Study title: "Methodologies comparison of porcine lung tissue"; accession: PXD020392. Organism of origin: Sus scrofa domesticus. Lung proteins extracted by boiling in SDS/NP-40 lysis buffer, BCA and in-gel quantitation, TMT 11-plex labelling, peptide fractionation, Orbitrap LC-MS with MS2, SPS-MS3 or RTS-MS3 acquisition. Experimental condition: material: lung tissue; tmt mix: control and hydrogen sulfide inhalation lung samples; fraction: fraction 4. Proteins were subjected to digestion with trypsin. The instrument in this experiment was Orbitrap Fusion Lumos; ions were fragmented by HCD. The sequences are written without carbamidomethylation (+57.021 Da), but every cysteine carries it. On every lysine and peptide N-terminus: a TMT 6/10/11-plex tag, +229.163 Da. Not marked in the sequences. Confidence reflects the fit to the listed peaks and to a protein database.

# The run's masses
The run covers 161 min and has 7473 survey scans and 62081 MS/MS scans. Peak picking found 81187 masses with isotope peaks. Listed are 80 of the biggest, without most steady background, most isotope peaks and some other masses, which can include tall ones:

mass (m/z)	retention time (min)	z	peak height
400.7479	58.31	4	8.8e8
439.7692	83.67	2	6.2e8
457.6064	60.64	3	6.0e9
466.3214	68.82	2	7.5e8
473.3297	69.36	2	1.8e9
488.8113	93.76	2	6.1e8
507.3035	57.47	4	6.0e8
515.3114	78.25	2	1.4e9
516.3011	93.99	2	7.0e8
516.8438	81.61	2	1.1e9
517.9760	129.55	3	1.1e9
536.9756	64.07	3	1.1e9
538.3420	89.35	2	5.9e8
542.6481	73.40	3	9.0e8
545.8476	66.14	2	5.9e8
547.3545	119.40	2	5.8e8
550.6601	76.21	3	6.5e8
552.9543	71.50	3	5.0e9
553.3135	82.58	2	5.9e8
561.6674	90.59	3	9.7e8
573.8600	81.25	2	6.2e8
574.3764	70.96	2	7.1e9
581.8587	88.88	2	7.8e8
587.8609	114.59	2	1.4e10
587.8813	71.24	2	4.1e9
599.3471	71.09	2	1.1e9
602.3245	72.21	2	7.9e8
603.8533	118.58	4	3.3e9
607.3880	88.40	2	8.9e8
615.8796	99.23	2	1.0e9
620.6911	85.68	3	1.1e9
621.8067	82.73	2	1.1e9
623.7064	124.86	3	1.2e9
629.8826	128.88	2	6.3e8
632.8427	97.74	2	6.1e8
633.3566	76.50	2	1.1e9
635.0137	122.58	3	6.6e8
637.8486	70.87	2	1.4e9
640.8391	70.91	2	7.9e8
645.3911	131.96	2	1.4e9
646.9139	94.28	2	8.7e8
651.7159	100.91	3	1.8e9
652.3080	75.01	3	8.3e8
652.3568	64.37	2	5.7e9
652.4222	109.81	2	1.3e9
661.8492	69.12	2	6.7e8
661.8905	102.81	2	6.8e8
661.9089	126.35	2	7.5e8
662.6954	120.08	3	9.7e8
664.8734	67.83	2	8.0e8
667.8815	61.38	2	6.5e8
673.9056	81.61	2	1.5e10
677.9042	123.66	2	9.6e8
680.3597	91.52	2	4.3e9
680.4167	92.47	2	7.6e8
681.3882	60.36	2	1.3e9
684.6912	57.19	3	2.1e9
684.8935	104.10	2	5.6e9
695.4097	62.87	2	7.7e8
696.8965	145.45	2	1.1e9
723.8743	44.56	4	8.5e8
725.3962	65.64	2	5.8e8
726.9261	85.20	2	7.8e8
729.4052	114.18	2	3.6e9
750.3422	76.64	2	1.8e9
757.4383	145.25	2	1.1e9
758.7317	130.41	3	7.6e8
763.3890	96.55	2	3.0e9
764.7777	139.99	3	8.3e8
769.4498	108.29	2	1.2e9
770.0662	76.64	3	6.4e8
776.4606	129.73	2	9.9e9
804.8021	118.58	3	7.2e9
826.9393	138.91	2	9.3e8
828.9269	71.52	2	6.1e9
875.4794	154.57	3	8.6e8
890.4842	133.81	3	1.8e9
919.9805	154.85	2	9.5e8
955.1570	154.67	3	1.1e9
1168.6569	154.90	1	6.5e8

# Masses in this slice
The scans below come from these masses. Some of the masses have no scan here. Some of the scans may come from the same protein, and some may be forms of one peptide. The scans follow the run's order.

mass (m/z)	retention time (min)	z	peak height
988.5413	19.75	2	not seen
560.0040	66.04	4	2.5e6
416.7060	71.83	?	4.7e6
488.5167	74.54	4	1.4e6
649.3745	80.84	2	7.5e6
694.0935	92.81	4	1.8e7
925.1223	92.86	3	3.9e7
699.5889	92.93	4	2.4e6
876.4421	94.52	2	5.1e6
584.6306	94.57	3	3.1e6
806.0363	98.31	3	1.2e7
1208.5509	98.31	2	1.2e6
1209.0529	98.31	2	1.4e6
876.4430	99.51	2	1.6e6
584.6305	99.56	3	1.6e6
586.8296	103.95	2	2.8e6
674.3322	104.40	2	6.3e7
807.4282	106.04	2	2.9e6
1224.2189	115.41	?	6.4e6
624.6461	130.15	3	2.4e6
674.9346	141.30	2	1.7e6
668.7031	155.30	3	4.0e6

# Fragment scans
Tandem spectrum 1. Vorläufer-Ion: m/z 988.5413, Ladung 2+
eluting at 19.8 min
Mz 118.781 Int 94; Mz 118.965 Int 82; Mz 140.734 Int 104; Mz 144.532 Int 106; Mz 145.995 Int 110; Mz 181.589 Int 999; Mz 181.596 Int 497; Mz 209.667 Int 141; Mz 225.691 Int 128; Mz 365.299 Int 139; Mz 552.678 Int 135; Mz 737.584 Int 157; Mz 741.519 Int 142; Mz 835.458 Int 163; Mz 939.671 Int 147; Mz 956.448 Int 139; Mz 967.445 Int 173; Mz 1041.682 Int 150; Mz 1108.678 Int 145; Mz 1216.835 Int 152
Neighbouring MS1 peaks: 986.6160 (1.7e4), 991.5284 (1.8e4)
Peptide call: unidentified

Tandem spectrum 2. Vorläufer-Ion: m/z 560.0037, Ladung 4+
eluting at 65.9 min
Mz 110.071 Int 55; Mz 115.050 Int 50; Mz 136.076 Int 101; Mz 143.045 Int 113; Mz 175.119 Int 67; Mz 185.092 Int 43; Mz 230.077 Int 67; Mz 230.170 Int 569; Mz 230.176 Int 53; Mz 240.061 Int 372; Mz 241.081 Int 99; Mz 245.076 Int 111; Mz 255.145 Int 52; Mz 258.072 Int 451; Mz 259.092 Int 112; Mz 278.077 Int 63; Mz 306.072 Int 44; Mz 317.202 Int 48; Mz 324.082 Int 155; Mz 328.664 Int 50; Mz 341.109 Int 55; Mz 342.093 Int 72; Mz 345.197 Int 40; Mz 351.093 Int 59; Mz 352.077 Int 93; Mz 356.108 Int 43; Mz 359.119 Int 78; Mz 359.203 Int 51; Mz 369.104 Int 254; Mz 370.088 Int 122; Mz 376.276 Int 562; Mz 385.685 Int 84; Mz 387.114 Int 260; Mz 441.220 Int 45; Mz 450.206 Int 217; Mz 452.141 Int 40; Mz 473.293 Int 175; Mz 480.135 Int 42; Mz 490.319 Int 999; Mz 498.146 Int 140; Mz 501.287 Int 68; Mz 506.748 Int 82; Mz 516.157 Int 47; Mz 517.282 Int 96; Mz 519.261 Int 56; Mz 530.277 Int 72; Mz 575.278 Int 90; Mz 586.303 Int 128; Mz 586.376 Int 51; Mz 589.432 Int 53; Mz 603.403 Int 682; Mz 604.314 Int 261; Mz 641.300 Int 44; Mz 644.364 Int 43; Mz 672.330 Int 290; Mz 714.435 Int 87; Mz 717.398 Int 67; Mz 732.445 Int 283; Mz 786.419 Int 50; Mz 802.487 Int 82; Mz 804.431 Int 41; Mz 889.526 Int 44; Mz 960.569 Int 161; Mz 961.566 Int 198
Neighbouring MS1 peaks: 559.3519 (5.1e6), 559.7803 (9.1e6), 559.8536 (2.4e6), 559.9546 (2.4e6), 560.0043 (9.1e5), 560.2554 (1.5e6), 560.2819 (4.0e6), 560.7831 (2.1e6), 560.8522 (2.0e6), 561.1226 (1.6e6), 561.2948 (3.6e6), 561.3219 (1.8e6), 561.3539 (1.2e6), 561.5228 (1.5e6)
Peptide call: DSSHNELYYEEAEHER (probable)
Protein: Vang-like protein (VANGL1, A0A4X1SXH9)
Peak identities:
175.119 y1
441.220 y3
641.300 y5
345.197 b1
519.261 b3
328.664 b4++
385.685 b5++
450.206 b6++
506.748 b7++
317.202 a1
110.071 immonium H
136.076 immonium Y
230.170 cleaved tag
Probably co-isolated: DTASLSTTPSESPR (3+, m/z 559.95): y3 359.203, b3 517.282, y5 575.278, b4 604.314, y6 672.330, b5 717.398, b6 804.431

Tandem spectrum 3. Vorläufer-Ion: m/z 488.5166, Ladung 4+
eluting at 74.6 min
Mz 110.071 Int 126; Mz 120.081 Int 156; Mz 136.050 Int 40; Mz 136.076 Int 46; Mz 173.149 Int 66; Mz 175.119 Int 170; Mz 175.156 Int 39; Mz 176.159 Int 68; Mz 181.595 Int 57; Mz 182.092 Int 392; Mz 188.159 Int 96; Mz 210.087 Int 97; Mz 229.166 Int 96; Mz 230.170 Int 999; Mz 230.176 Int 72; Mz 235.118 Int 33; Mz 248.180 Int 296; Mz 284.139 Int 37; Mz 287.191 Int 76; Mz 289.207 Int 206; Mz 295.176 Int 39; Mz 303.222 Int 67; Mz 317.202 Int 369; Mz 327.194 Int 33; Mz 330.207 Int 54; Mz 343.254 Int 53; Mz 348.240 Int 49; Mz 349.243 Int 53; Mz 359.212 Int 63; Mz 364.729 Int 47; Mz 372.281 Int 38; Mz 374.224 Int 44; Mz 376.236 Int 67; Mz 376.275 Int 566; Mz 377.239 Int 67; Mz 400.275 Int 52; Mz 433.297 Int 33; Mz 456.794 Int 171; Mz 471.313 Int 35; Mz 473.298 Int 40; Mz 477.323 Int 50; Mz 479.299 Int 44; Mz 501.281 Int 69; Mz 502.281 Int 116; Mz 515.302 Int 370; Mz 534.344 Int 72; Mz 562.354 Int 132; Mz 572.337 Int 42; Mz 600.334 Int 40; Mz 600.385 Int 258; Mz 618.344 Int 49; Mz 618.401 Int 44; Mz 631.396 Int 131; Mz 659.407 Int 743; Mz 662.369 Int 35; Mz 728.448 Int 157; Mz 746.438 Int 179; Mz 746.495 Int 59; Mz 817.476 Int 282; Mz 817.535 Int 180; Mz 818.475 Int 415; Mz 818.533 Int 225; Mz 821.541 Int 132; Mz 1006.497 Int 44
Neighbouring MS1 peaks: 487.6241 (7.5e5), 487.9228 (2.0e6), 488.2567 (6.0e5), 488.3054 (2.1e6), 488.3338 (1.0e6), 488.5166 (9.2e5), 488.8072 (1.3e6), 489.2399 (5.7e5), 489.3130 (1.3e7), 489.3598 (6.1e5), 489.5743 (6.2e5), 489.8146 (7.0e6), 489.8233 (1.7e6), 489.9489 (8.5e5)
Peptide call: GLDFEGTHHPPGTK (secure)
Protein: SAM and SH3 domain-containing protein 1 (SASH1, A0A8D0NYU9)
Peak identities:
376.275 y1
477.323 y2
534.344 y3
631.396 y4
728.448 y5
364.729 y5++
287.191 b1
400.275 b2
515.302 b3
662.369 b4
372.281 a2
110.071 immonium H
120.081 immonium F
230.170 cleaved tag

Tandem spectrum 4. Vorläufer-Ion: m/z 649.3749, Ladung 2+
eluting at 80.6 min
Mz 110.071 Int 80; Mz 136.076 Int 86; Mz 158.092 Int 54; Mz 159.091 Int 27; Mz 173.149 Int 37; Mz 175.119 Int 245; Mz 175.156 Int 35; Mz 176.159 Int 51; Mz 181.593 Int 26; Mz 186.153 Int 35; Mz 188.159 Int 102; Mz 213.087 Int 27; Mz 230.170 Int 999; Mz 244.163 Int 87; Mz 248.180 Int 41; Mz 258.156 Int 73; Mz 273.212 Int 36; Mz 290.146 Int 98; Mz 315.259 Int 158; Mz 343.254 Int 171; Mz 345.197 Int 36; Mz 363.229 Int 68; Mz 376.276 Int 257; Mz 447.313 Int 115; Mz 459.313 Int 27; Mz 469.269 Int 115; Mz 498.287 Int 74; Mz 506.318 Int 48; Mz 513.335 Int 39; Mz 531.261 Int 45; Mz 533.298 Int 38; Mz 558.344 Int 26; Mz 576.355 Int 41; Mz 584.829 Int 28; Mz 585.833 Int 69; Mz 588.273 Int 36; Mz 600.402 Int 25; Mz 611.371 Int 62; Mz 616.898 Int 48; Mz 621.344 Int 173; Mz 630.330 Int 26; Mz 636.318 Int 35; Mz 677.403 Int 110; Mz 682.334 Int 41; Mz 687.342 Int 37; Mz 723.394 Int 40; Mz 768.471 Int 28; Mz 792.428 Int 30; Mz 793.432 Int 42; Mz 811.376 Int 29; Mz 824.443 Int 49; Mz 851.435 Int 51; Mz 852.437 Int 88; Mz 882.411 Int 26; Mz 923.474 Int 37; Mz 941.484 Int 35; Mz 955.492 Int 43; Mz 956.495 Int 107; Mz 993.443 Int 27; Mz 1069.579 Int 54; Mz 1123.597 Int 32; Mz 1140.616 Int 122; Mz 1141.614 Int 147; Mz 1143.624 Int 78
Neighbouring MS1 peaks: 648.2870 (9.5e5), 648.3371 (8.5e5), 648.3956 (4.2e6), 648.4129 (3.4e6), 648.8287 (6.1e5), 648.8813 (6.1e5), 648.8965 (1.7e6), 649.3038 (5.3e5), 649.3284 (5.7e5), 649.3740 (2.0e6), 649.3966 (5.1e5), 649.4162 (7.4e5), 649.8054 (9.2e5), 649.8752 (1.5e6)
Peptide call: LYDTEAK (secure)
Protein: WD repeat-containing protein 91 (A0A8D1RX81)
Peak identities:
376.276 y1
447.313 y2
576.355 y3
677.403 y4
792.428 y5
955.492 y6
343.254 b1
506.318 b2
621.344 b3
851.435 b5
558.344 y3-H2O
315.259 a1
136.076 immonium Y
230.170 cleaved tag

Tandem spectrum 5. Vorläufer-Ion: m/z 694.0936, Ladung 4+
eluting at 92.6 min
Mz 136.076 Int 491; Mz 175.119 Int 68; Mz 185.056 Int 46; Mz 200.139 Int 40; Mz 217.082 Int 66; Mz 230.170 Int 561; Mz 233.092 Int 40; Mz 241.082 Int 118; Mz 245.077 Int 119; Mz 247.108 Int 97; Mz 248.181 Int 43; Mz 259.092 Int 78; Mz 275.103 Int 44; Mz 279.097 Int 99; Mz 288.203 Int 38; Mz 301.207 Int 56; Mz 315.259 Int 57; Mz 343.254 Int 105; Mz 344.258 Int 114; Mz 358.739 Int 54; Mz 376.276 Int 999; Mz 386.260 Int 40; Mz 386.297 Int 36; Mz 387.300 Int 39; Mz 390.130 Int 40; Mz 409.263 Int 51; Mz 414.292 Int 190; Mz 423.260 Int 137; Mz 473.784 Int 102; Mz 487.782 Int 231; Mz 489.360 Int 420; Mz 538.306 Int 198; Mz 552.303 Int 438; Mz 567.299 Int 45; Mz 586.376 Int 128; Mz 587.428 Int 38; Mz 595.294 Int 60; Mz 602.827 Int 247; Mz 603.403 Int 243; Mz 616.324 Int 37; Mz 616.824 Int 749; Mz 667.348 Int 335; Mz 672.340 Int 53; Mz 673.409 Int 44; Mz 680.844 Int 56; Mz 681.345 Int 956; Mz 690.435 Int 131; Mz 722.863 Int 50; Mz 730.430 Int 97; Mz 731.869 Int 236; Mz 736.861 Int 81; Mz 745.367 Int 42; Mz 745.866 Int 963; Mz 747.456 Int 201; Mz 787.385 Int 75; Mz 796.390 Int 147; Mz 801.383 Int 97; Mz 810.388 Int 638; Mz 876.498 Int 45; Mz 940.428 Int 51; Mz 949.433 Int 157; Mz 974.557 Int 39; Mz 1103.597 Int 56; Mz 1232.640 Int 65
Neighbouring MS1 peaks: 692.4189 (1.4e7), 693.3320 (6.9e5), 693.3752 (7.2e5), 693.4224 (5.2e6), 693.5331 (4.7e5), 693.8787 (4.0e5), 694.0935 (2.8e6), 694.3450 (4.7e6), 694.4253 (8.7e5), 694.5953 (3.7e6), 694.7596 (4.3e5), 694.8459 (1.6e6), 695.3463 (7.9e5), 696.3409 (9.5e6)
Peptide call: KEEEEEEEEYDEGSNLK (secure)
Protein: Malectin (MLEC, A0A0B8S049)
Peak identities:
376.276 y1
489.360 y2
603.403 y3
690.435 y4
747.456 y5
876.498 y6
587.428 b1
358.739 b2++
423.260 b3++
974.557 b4
487.782 b4++
1103.597 b5
552.303 b5++
1232.640 b6
616.824 b6++
681.345 b7++
745.866 b8++
810.388 b9++
949.433 b11++
586.376 y3-NH3
673.409 y4-NH3
730.430 y5-NH3
672.340 b7-H2O++
736.861 b8-H2O++
801.383 b9-H2O++
940.428 b11-H2O++
217.082 int(DE-CO)
241.082 int(EE-H2O)
245.077 int(DE)
259.092 int(EE)
279.097 int(YD)
136.076 immonium Y
230.170 cleaved tag

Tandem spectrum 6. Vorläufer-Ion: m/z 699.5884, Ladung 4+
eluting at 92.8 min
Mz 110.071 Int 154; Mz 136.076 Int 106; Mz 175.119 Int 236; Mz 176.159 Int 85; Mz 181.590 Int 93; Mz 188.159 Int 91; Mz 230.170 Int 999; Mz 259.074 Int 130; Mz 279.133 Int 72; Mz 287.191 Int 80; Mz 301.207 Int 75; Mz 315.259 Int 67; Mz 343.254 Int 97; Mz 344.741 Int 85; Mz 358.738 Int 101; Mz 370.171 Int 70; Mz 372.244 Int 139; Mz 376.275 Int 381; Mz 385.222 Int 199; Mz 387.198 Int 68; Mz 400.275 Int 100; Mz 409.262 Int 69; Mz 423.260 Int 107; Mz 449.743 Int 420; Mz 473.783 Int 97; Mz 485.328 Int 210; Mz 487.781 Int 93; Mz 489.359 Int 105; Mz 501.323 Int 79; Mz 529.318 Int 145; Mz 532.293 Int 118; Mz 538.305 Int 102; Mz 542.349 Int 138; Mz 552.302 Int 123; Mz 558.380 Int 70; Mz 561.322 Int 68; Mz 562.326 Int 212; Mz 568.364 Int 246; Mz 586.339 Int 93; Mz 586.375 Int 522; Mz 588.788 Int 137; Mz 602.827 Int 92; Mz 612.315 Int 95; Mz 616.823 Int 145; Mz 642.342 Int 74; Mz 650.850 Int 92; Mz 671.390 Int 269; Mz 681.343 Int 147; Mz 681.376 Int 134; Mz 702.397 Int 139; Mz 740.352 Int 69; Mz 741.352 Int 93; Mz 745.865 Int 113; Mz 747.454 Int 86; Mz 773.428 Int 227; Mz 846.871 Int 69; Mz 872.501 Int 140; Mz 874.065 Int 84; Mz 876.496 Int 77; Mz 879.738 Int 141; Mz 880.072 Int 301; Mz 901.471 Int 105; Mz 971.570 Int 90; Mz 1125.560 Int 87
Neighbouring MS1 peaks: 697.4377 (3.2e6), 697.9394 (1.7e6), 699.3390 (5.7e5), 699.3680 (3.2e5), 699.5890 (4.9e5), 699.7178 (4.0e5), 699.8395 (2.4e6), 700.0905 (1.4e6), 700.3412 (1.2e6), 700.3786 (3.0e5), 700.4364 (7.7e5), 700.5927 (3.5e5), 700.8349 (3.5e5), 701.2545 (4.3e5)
Compared with scan 5, the neutral mass is about 21.98 Da heavier. Recurring here: scan 5's b4++, b5++, b6++, b7++, b8++, y1, y2 and y5.
Peptide call: KEEEEEEEEYDEGSNLK with a sodium ion in place of a proton (+21.982 Da) (unlocalised) (probable)
Protein: Malectin (MLEC, A0A0B8S049)
Peak identities:
376.275 y1
489.359 y2
747.454 y5
449.743 y6++
588.788 y8++
846.871 y12++
358.738 b2++
423.260 b3++
487.781 b4++
552.302 b5++
616.823 b6++
681.343 b7++
745.865 b8++
586.375 y3-NH3
136.076 immonium Y
230.170 cleaved tag

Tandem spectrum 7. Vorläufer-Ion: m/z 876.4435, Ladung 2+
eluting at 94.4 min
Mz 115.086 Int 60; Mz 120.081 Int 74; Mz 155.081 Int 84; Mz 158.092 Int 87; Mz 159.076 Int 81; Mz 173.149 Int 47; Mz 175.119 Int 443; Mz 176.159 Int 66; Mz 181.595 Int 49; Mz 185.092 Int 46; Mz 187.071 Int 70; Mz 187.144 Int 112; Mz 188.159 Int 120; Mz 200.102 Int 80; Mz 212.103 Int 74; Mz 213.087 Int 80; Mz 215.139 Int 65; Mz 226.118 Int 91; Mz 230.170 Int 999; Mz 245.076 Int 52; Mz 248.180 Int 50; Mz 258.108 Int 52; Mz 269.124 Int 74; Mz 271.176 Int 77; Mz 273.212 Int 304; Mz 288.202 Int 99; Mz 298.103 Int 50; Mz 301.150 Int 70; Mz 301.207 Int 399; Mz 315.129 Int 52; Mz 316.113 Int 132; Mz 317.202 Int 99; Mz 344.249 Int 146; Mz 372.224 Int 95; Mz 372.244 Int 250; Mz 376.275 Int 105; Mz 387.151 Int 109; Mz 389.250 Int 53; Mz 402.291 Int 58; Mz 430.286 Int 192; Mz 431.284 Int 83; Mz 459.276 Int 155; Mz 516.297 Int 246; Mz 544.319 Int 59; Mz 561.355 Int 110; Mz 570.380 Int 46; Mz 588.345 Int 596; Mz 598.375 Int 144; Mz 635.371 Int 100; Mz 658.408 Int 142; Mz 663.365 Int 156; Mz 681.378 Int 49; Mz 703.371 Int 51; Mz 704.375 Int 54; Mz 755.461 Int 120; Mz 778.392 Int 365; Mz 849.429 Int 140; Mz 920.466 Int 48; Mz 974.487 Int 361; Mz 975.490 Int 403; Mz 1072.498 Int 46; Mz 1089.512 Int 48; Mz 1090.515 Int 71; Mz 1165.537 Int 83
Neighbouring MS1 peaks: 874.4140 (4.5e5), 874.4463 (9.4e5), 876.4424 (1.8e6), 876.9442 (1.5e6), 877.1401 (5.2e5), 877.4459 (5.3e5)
Peptide call: AASGFN(+0.98)AAEDAQTLR (secure)
Protein: Annexin A4 (ANXA4, P08132)
Peak identities:
175.119 y1
288.202 y2
389.250 y3
588.345 y5
703.371 y6
974.487 y9
1089.512 y10
301.207 b1
372.244 b2
459.276 b3
516.297 b4
663.365 b5
778.392 b6
849.429 b7
920.466 b8
158.092 y1-NH3
271.176 y2-NH3
372.224 y3-NH3
1072.498 y10-NH3
273.212 a1
344.249 a2
431.284 a3
635.371 a5
159.076 int(AS)
187.071 int(N(+0.98)A)
187.144 int(TL-CO)
200.102 int(AQ)
215.139 int(TL)
245.076 int(ED)
258.108 int(N(+0.98)AA)
298.103 int(AED-H2O)
301.150 int(AQT)
315.129 int(DAQ)
316.113 int(AED)
387.151 int(N(+0.98)AAE)
120.081 immonium F
230.170 cleaved tag
975.490 y9 M+1

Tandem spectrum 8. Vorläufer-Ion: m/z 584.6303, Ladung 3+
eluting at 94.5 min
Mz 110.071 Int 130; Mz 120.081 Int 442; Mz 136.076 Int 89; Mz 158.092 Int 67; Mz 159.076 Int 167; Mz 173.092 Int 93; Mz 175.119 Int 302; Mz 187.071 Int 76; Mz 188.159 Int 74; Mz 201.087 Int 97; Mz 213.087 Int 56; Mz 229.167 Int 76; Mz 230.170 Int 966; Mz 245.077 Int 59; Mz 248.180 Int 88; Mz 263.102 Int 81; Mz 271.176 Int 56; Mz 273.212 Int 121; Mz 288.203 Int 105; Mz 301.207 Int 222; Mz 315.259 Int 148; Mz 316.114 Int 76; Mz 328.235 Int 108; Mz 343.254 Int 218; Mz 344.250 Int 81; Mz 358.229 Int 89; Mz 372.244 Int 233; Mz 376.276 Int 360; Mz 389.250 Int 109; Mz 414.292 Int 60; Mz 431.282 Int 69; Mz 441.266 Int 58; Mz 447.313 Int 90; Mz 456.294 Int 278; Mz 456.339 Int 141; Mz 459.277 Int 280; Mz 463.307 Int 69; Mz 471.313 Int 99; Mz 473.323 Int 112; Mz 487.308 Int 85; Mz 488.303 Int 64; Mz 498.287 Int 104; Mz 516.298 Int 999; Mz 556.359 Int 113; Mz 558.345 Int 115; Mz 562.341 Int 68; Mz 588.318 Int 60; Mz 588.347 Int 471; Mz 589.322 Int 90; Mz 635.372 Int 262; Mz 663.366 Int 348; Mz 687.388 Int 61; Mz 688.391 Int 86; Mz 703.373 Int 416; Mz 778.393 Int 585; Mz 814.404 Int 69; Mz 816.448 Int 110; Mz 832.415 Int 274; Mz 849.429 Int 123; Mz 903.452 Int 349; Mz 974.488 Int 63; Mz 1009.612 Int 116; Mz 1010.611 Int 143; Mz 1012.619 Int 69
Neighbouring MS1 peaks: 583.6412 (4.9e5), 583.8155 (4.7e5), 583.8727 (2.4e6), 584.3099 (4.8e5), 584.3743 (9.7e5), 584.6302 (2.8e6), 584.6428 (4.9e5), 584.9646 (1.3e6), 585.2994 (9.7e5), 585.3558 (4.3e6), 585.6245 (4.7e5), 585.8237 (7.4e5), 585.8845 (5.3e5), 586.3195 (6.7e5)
The same neutral mass as scan 7, at another charge and at about the same time. Recurring here: that scan's b6, b7, y1, y2, y3, y5, y6 and y9.
Peptide call: AASGFN(+0.98)AAEDAQTLR (secure)
Protein: Annexin A4 (ANXA4, P08132)
Peak identities:
175.119 y1
288.203 y2
389.250 y3
588.347 y5
703.373 y6
832.415 y7
903.452 y8
974.488 y9
301.207 b1
372.244 b2
459.277 b3
516.298 b4
663.366 b5
778.393 b6
849.429 b7
158.092 y1-NH3
271.176 y2-NH3
814.404 y7-H2O
441.266 b3-H2O
498.287 b4-H2O
273.212 a1
344.250 a2
431.282 a3
488.303 a4
635.372 a5
159.076 int(AS)
173.092 int(AE-CO)
187.071 int(N(+0.98)A)
201.087 int(AE)
245.077 int(ED)
263.102 int(FN(+0.98))
316.114 int(AED)
120.081 immonium F
230.170 cleaved tag

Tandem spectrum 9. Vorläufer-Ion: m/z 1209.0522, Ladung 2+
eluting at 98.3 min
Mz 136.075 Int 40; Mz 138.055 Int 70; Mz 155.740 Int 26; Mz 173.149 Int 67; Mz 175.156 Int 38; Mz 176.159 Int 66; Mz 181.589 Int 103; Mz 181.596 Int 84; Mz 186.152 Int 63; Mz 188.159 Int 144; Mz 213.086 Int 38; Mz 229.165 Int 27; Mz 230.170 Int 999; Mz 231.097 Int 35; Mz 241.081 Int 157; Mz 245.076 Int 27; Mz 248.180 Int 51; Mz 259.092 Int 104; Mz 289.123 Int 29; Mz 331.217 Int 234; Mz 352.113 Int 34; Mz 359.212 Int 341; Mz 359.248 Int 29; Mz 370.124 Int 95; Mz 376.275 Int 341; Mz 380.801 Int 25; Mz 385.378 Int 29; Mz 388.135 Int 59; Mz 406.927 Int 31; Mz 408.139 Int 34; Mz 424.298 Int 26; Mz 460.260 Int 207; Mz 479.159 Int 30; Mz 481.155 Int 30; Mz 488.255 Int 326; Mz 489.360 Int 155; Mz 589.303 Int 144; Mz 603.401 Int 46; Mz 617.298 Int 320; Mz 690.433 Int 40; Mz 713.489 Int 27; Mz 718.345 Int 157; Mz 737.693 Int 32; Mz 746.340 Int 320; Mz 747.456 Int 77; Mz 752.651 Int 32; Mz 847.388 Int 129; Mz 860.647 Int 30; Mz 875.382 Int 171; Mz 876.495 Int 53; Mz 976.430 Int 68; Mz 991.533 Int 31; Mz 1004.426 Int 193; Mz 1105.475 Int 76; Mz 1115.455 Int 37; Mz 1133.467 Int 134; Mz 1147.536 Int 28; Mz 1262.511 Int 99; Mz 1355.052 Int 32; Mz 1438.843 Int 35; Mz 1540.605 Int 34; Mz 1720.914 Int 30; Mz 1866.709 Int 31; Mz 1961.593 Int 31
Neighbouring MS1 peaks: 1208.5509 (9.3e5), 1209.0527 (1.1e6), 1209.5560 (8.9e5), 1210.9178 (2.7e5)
Peptide call: EEEEEEEEYDEGSNLK selected as M+1 (secure)
Protein: Malectin (MLEC, A0A0B8S049)
Peak identities:
376.275 y1
489.360 y2
603.401 y3
690.433 y4
747.456 y5
876.495 y6
991.533 y7
359.212 b1
488.255 b2
617.298 b3
746.340 b4
875.382 b5
1004.426 b6
1133.467 b7
1262.511 b8
1540.605 b10
359.248 y1-NH3
1115.455 b7-H2O
331.217 a1
460.260 a2
589.303 a3
718.345 a4
847.388 a5
976.430 a6
1105.475 a7
231.097 int(EE-CO)
241.081 int(EE-H2O)
245.076 int(DE)
259.092 int(EE)
370.124 int(EEE-H2O)
388.135 int(EEE)
408.139 int(EYD)
136.075 immonium Y
230.170 cleaved tag

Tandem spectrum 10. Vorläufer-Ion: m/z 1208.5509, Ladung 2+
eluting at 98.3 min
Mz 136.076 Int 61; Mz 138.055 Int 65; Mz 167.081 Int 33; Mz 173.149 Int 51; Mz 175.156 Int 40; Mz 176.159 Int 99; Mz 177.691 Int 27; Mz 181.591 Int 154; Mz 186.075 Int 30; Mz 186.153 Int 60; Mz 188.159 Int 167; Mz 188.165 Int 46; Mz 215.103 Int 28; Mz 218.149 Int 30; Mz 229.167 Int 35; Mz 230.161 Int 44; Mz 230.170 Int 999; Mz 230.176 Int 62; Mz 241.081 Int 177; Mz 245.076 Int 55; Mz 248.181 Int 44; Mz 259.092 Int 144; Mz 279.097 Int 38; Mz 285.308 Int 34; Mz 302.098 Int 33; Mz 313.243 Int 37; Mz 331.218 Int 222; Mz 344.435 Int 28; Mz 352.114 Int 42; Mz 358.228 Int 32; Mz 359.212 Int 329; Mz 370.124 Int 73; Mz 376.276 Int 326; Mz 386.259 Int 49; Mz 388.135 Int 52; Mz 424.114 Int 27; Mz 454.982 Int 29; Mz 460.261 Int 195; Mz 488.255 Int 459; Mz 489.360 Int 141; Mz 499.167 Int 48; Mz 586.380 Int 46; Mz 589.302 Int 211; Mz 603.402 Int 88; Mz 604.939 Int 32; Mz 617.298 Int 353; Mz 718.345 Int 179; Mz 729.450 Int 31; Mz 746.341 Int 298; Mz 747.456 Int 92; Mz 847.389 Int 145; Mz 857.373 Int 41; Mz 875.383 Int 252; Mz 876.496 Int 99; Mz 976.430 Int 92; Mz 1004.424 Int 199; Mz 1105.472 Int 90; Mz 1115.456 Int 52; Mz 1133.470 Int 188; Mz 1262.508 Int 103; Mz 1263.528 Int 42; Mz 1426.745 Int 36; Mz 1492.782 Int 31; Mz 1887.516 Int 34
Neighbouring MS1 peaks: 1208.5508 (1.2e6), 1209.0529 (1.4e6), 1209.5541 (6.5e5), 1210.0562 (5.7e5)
Against scan 5, this peptide measures about 357.26 Da lighter. Shared peaks include that scan's y1, y2, y3, y5 and y6. Shifted by that mass: scan 5's b4 to 617.298 (b3 here), b5 to 746.341 (b4 here), b6 to 875.383 (b5 here).
Peptide call: EEEEEEEEYDEGSNLK (secure)
Protein: Malectin (MLEC, A0A0B8S049)
Peak identities:
376.276 y1
489.360 y2
603.402 y3
747.456 y5
876.496 y6
359.212 b1
488.255 b2
617.298 b3
746.341 b4
875.383 b5
1004.424 b6
1133.470 b7
1262.508 b8
586.380 y3-NH3
729.450 y5-H2O
857.373 b5-H2O
1115.456 b7-H2O
331.218 a1
460.261 a2
589.302 a3
718.345 a4
847.389 a5
976.430 a6
1105.472 a7
241.081 int(EE-H2O)
245.076 int(DE)
259.092 int(EE)
279.097 int(YD)
302.098 int(DEG)
370.124 int(EEE-H2O)
388.135 int(EEE)
136.076 immonium Y
230.170 cleaved tag

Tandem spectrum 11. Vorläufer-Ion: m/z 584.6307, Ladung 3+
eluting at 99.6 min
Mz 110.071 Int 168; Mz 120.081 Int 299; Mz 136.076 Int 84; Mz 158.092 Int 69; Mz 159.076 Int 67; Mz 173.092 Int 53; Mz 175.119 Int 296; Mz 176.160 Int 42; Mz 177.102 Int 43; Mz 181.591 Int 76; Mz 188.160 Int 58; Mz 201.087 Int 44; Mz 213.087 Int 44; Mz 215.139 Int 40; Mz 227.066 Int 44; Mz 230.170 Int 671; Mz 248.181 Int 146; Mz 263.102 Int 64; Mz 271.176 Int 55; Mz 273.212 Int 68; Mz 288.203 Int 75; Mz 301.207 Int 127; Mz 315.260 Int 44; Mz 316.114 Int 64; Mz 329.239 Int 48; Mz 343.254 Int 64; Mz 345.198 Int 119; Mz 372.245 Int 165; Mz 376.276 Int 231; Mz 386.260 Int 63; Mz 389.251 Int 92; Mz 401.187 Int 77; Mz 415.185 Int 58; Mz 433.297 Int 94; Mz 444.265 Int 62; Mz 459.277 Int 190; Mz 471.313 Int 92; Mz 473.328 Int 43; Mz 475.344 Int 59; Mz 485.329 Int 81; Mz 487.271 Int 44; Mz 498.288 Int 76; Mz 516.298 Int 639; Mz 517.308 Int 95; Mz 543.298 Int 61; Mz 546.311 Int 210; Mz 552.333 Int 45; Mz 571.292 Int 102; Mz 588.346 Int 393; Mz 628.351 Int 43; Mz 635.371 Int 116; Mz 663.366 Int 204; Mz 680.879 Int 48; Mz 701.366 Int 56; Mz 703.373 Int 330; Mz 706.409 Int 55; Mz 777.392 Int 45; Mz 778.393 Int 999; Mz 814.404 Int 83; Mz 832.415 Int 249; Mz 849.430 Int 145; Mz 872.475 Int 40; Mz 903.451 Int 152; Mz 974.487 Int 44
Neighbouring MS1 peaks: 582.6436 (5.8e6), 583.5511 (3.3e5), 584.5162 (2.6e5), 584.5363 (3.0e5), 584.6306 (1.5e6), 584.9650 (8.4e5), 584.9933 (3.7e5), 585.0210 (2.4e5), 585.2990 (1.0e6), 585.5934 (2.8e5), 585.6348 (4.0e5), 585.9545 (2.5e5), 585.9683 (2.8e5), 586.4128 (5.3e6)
Same precursor as scan 8, but 5 min later. The peaks in common include scan 8's y1, y2, y3, y5, y6, y7, y8 and y9.
Peptide call: AASGFN(+0.98)AAEDAQTLR (secure)
Protein: Annexin A4 (ANXA4, P08132)
Peak identities:
175.119 y1
288.203 y2
389.251 y3
517.308 y4
588.346 y5
703.373 y6
832.415 y7
903.451 y8
974.487 y9
301.207 b1
372.245 b2
459.277 b3
516.298 b4
663.366 b5
778.393 b6
849.430 b7
158.092 y1-NH3
271.176 y2-NH3
814.404 y7-H2O
498.288 b4-H2O
273.212 a1
635.371 a5
159.076 int(AS)
173.092 int(AE-CO)
201.087 int(AE)
215.139 int(TL)
263.102 int(FN(+0.98))
316.114 int(AED)
120.081 immonium F
230.170 cleaved tag

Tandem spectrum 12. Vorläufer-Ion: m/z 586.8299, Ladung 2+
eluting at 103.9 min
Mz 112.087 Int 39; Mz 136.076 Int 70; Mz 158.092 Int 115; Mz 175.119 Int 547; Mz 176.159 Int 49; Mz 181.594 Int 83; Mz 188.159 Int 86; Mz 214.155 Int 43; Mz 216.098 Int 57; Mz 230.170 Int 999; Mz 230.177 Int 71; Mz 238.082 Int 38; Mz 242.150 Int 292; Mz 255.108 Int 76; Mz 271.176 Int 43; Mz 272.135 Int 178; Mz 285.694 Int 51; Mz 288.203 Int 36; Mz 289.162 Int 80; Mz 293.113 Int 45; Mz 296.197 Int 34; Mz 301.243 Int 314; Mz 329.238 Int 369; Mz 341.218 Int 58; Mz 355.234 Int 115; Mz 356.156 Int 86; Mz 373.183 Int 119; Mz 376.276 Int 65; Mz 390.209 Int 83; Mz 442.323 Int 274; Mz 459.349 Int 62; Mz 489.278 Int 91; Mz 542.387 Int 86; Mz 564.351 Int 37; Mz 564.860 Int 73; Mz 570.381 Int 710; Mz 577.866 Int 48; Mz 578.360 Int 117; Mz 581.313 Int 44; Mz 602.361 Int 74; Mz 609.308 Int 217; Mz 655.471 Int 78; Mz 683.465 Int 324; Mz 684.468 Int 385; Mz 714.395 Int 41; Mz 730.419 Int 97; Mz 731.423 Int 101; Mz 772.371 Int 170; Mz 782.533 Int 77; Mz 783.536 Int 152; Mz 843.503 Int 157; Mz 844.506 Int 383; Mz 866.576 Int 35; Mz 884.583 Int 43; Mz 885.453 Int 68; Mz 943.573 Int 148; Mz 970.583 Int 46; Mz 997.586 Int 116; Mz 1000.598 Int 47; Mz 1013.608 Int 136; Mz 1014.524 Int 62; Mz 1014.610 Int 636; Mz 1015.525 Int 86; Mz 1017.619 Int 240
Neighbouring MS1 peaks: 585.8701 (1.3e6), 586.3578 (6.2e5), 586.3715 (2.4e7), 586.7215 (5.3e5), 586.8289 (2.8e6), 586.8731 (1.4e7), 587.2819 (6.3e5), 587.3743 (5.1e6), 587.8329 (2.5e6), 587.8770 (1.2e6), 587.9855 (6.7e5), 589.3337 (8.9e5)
Peptide call: SYEYLIR (probable)
Protein: Transcription factor 25 (TCF25, A0A8D1GS47)
Peak identities:
175.119 y1
288.203 y2
564.351 y4
609.308 b3
772.371 b4
885.453 b5
158.092 y1-NH3
271.176 y2-NH3
581.313 a3
112.087 immonium R-NH3
136.076 immonium Y
230.170 cleaved tag
Probably co-isolated: VLQIVTNR (2+, m/z 586.37): y2 289.162, y3 390.209, b2 442.323, y4 489.278, b3 570.381, y5 602.361, b4 683.465, y6 730.419, b5 782.533, y7 843.503

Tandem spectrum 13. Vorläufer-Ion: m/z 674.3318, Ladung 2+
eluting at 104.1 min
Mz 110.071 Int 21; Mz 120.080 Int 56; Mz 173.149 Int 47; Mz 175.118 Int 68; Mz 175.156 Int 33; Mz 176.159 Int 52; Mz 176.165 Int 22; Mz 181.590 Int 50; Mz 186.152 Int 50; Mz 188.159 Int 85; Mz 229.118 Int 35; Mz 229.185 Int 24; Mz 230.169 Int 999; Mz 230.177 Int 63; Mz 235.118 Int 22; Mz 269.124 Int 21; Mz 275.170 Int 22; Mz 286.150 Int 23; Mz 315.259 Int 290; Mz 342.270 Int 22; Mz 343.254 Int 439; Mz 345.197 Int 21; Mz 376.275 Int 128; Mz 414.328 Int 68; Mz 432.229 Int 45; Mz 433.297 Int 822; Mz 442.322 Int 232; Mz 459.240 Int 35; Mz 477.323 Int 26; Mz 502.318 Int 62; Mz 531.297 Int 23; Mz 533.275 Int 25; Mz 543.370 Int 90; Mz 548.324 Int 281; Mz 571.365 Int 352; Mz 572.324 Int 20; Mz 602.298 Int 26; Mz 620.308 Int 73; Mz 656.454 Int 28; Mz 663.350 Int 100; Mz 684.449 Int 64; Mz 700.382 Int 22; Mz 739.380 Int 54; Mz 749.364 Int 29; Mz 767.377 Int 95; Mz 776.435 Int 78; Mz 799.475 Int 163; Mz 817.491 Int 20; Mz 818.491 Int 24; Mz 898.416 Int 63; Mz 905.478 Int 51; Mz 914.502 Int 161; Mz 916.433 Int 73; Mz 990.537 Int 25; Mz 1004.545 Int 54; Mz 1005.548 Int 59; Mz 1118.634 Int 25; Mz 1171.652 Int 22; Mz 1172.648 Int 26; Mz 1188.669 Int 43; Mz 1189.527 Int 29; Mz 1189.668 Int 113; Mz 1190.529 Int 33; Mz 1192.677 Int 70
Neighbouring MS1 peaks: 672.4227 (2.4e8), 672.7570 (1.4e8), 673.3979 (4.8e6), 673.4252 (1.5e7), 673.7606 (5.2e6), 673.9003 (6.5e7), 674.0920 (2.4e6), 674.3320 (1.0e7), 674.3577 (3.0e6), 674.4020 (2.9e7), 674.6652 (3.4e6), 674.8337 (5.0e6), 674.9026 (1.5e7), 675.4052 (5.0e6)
Peptide call: SDTSFMFQR (probable)
Protein: Annexin A4 (ANXA4, P08132)
Peak identities:
175.118 y1
916.433 y7
432.229 b2
533.275 b3
620.308 b4
767.377 b5
898.416 b6
286.150 y2-NH3
602.298 b4-H2O
749.364 b5-H2O
739.380 a5
120.080 immonium F
230.169 cleaved tag

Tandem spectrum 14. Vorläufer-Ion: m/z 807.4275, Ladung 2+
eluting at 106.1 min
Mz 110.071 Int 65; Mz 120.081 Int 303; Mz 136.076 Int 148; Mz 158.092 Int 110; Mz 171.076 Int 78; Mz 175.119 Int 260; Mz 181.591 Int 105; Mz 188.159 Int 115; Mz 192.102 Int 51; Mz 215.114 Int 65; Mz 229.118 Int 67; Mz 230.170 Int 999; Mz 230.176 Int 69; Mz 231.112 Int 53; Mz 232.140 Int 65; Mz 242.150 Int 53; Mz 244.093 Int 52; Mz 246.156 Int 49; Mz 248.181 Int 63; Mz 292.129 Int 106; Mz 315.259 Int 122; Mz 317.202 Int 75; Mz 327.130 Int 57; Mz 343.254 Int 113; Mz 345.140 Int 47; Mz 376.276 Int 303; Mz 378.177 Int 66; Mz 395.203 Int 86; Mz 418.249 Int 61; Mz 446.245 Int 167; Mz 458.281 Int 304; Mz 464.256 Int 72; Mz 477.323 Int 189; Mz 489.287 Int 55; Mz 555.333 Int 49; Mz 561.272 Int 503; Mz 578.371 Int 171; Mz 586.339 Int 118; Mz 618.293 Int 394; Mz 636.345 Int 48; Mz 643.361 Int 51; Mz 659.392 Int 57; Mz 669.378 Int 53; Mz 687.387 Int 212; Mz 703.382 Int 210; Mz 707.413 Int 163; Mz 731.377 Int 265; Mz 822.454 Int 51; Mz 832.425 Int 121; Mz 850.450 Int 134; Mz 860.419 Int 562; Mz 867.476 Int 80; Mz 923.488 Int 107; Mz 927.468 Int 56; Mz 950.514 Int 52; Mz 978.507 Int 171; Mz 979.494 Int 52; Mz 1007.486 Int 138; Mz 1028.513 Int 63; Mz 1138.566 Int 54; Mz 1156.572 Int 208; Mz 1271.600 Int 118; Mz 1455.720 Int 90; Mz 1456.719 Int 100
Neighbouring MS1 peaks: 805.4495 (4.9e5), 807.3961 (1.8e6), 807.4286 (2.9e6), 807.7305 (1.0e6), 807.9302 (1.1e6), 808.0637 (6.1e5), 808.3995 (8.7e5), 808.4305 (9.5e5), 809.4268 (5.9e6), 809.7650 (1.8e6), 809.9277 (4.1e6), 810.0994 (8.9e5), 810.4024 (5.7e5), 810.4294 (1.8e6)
Peptide call: IN(+0.98)QTYQLQYGR (secure)
Protein: Annexin A4 (ANXA4, P08132)
Peak identities:
175.119 y1
232.140 y2
395.203 y3
636.345 y5
927.468 y7
1028.513 y8
1156.572 y9
1271.600 y10
343.254 b1
458.281 b2
586.339 b3
687.387 b4
850.450 b5
978.507 b6
158.092 y1-NH3
215.114 y2-NH3
378.177 y3-NH3
1138.566 y9-H2O
669.378 b4-H2O
315.259 a1
659.392 a4
822.454 a5
950.514 a6
327.130 int(N(+0.98)QT-H2O)
345.140 int(N(+0.98)QT)
136.076 immonium Y
230.170 cleaved tag

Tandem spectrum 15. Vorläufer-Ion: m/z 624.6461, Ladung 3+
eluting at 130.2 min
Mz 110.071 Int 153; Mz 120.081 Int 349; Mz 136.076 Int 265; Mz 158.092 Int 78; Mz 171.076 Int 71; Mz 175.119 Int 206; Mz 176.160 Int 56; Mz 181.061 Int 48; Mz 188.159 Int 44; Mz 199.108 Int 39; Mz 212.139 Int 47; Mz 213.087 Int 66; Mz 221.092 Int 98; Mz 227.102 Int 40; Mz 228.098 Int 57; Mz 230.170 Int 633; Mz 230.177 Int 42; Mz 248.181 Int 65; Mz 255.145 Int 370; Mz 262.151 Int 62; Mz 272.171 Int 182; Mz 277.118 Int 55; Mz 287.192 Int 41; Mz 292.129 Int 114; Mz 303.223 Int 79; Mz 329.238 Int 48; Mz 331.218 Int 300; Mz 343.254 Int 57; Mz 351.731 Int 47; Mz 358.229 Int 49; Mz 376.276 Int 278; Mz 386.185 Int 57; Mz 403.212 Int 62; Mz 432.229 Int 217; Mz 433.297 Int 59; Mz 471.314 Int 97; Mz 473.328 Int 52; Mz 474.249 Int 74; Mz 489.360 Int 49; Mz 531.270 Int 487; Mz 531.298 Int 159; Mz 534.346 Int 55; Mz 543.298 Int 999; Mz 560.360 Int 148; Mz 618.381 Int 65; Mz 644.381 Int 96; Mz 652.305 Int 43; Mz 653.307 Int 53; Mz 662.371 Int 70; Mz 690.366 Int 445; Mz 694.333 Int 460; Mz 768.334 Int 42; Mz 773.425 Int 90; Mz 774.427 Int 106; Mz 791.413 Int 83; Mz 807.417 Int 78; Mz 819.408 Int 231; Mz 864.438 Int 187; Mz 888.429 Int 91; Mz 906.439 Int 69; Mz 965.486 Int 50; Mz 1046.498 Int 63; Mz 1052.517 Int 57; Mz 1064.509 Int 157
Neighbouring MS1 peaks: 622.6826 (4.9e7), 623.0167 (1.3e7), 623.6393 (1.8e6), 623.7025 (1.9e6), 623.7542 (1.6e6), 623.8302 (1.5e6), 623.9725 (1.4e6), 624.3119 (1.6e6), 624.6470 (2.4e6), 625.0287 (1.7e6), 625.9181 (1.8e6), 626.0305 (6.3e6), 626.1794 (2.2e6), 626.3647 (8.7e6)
Peptide call: TPDFESTGLYGAMPR selected as M+1 (secure)
Protein: Glycine amidinotransferase, mitochondrial (GATM, P50441)
Peak identities:
175.119 y1
272.171 y2
403.212 y3
474.249 y4
531.270 y5
694.333 y6
807.417 y7
864.438 y8
965.486 y9
1052.517 y10
331.218 b1
543.298 b3
690.366 b4
819.408 b5
906.439 b6
1064.509 b8
158.092 y1-NH3
255.145 y2-NH3
386.185 y3-NH3
888.429 b6-H2O
1046.498 b8-H2O
303.223 a1
662.371 a4
791.413 a5
213.087 int(PD)
221.092 int(YG)
277.118 int(FE)
292.129 int(YGA)
120.081 immonium F
136.076 immonium Y
230.170 cleaved tag

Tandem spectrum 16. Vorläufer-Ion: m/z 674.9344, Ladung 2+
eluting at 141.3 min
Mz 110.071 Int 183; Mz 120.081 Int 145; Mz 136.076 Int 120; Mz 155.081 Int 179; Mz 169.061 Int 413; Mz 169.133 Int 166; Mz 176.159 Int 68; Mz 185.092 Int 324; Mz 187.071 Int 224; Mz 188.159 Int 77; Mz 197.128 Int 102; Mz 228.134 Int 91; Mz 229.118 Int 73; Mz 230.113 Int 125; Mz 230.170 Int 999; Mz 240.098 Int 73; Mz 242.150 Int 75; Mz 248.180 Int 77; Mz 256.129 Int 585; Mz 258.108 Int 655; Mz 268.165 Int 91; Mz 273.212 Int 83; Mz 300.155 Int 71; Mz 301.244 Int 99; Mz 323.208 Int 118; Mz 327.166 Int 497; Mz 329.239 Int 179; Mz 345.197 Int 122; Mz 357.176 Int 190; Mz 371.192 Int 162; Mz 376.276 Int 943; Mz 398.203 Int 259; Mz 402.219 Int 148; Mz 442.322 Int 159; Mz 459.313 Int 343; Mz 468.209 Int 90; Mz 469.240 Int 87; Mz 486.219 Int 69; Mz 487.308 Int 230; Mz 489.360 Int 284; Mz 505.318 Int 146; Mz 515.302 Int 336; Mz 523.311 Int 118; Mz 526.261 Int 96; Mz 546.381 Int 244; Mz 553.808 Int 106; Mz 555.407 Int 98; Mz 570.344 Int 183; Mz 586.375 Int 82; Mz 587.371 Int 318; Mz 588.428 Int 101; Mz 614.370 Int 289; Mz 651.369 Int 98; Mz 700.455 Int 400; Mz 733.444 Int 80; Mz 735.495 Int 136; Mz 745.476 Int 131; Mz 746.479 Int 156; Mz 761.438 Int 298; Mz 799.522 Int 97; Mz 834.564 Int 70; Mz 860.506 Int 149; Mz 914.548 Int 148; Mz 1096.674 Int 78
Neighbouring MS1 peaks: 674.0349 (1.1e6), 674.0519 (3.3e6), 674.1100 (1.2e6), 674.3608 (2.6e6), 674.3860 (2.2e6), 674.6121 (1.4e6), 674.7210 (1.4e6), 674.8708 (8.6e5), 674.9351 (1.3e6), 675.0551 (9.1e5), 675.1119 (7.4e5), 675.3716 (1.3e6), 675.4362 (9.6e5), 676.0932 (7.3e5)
Peptide call: DGLVFVLK (secure)
Protein: Vang-like protein (VANGL1, A0A4X1SXH9)
Peak identities:
376.276 y1
489.360 y2
588.428 y3
735.495 y4
834.564 y5
345.197 b1
402.219 b2
515.302 b3
614.370 b4
761.438 b5
860.506 b6
487.308 a3
586.375 a4
733.444 a5
120.081 immonium F
230.170 cleaved tag

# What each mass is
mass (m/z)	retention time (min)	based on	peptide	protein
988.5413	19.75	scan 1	not assigned	-
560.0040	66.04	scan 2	DSSHNELYYEEAEHER	VANGL1
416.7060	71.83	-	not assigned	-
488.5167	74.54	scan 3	GLDFEGTHHPPGTK	SASH1
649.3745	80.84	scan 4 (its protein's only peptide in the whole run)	LYDTEAK	WD repeat-containing protein 91 (A0A8D1RX81) (rests on one peptide)
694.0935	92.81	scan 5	KEEEEEEEEYDEGSNLK	MLEC
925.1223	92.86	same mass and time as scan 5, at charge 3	KEEEEEEEEYDEGSNLK	MLEC
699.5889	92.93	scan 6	KEEEEEEEEYDEGSNLK and a sodium ion in place of a proton (+21.982 Da), position not fixed by the fragments	MLEC
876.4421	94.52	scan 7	AASGFN(+0.98)AAEDAQTLR	ANXA4
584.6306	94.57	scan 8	AASGFN(+0.98)AAEDAQTLR	ANXA4
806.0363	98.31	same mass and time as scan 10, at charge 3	EEEEEEEEYDEGSNLK	MLEC
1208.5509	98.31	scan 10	EEEEEEEEYDEGSNLK	MLEC
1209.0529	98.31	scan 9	EEEEEEEEYDEGSNLK selected as M+1	MLEC
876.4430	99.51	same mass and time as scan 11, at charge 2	AASGFN(+0.98)AAEDAQTLR	ANXA4
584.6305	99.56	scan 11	AASGFN(+0.98)AAEDAQTLR	ANXA4
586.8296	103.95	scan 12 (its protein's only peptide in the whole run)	SYEYLIR	TCF25 (rests on one peptide)
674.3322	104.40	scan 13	SDTSFMFQR	ANXA4
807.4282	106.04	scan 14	IN(+0.98)QTYQLQYGR	ANXA4
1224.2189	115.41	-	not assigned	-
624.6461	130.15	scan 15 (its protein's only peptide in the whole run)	TPDFESTGLYGAMPR selected as M+1	GATM (rests on one peptide)
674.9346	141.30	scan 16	DGLVFVLK	VANGL1
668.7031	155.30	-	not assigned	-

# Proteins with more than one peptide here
- Scans 2 and 16: 2 peptides of Vang-like protein (VANGL1, A0A4X1SXH9). These scans cover residues 337-352 and 477-484 of its 524 residues.
- Scans 5, 6, 9 and 10: 2 peptides of Malectin (MLEC, A0A0B8S049). These scans cover residues 227-243 of its 289 residues.
- Scans 7, 8, 11, 13 and 14: 3 peptides of Annexin A4 (ANXA4, P08132). These scans cover residues 10-24, 124-134 and 142-150 of its 319 residues.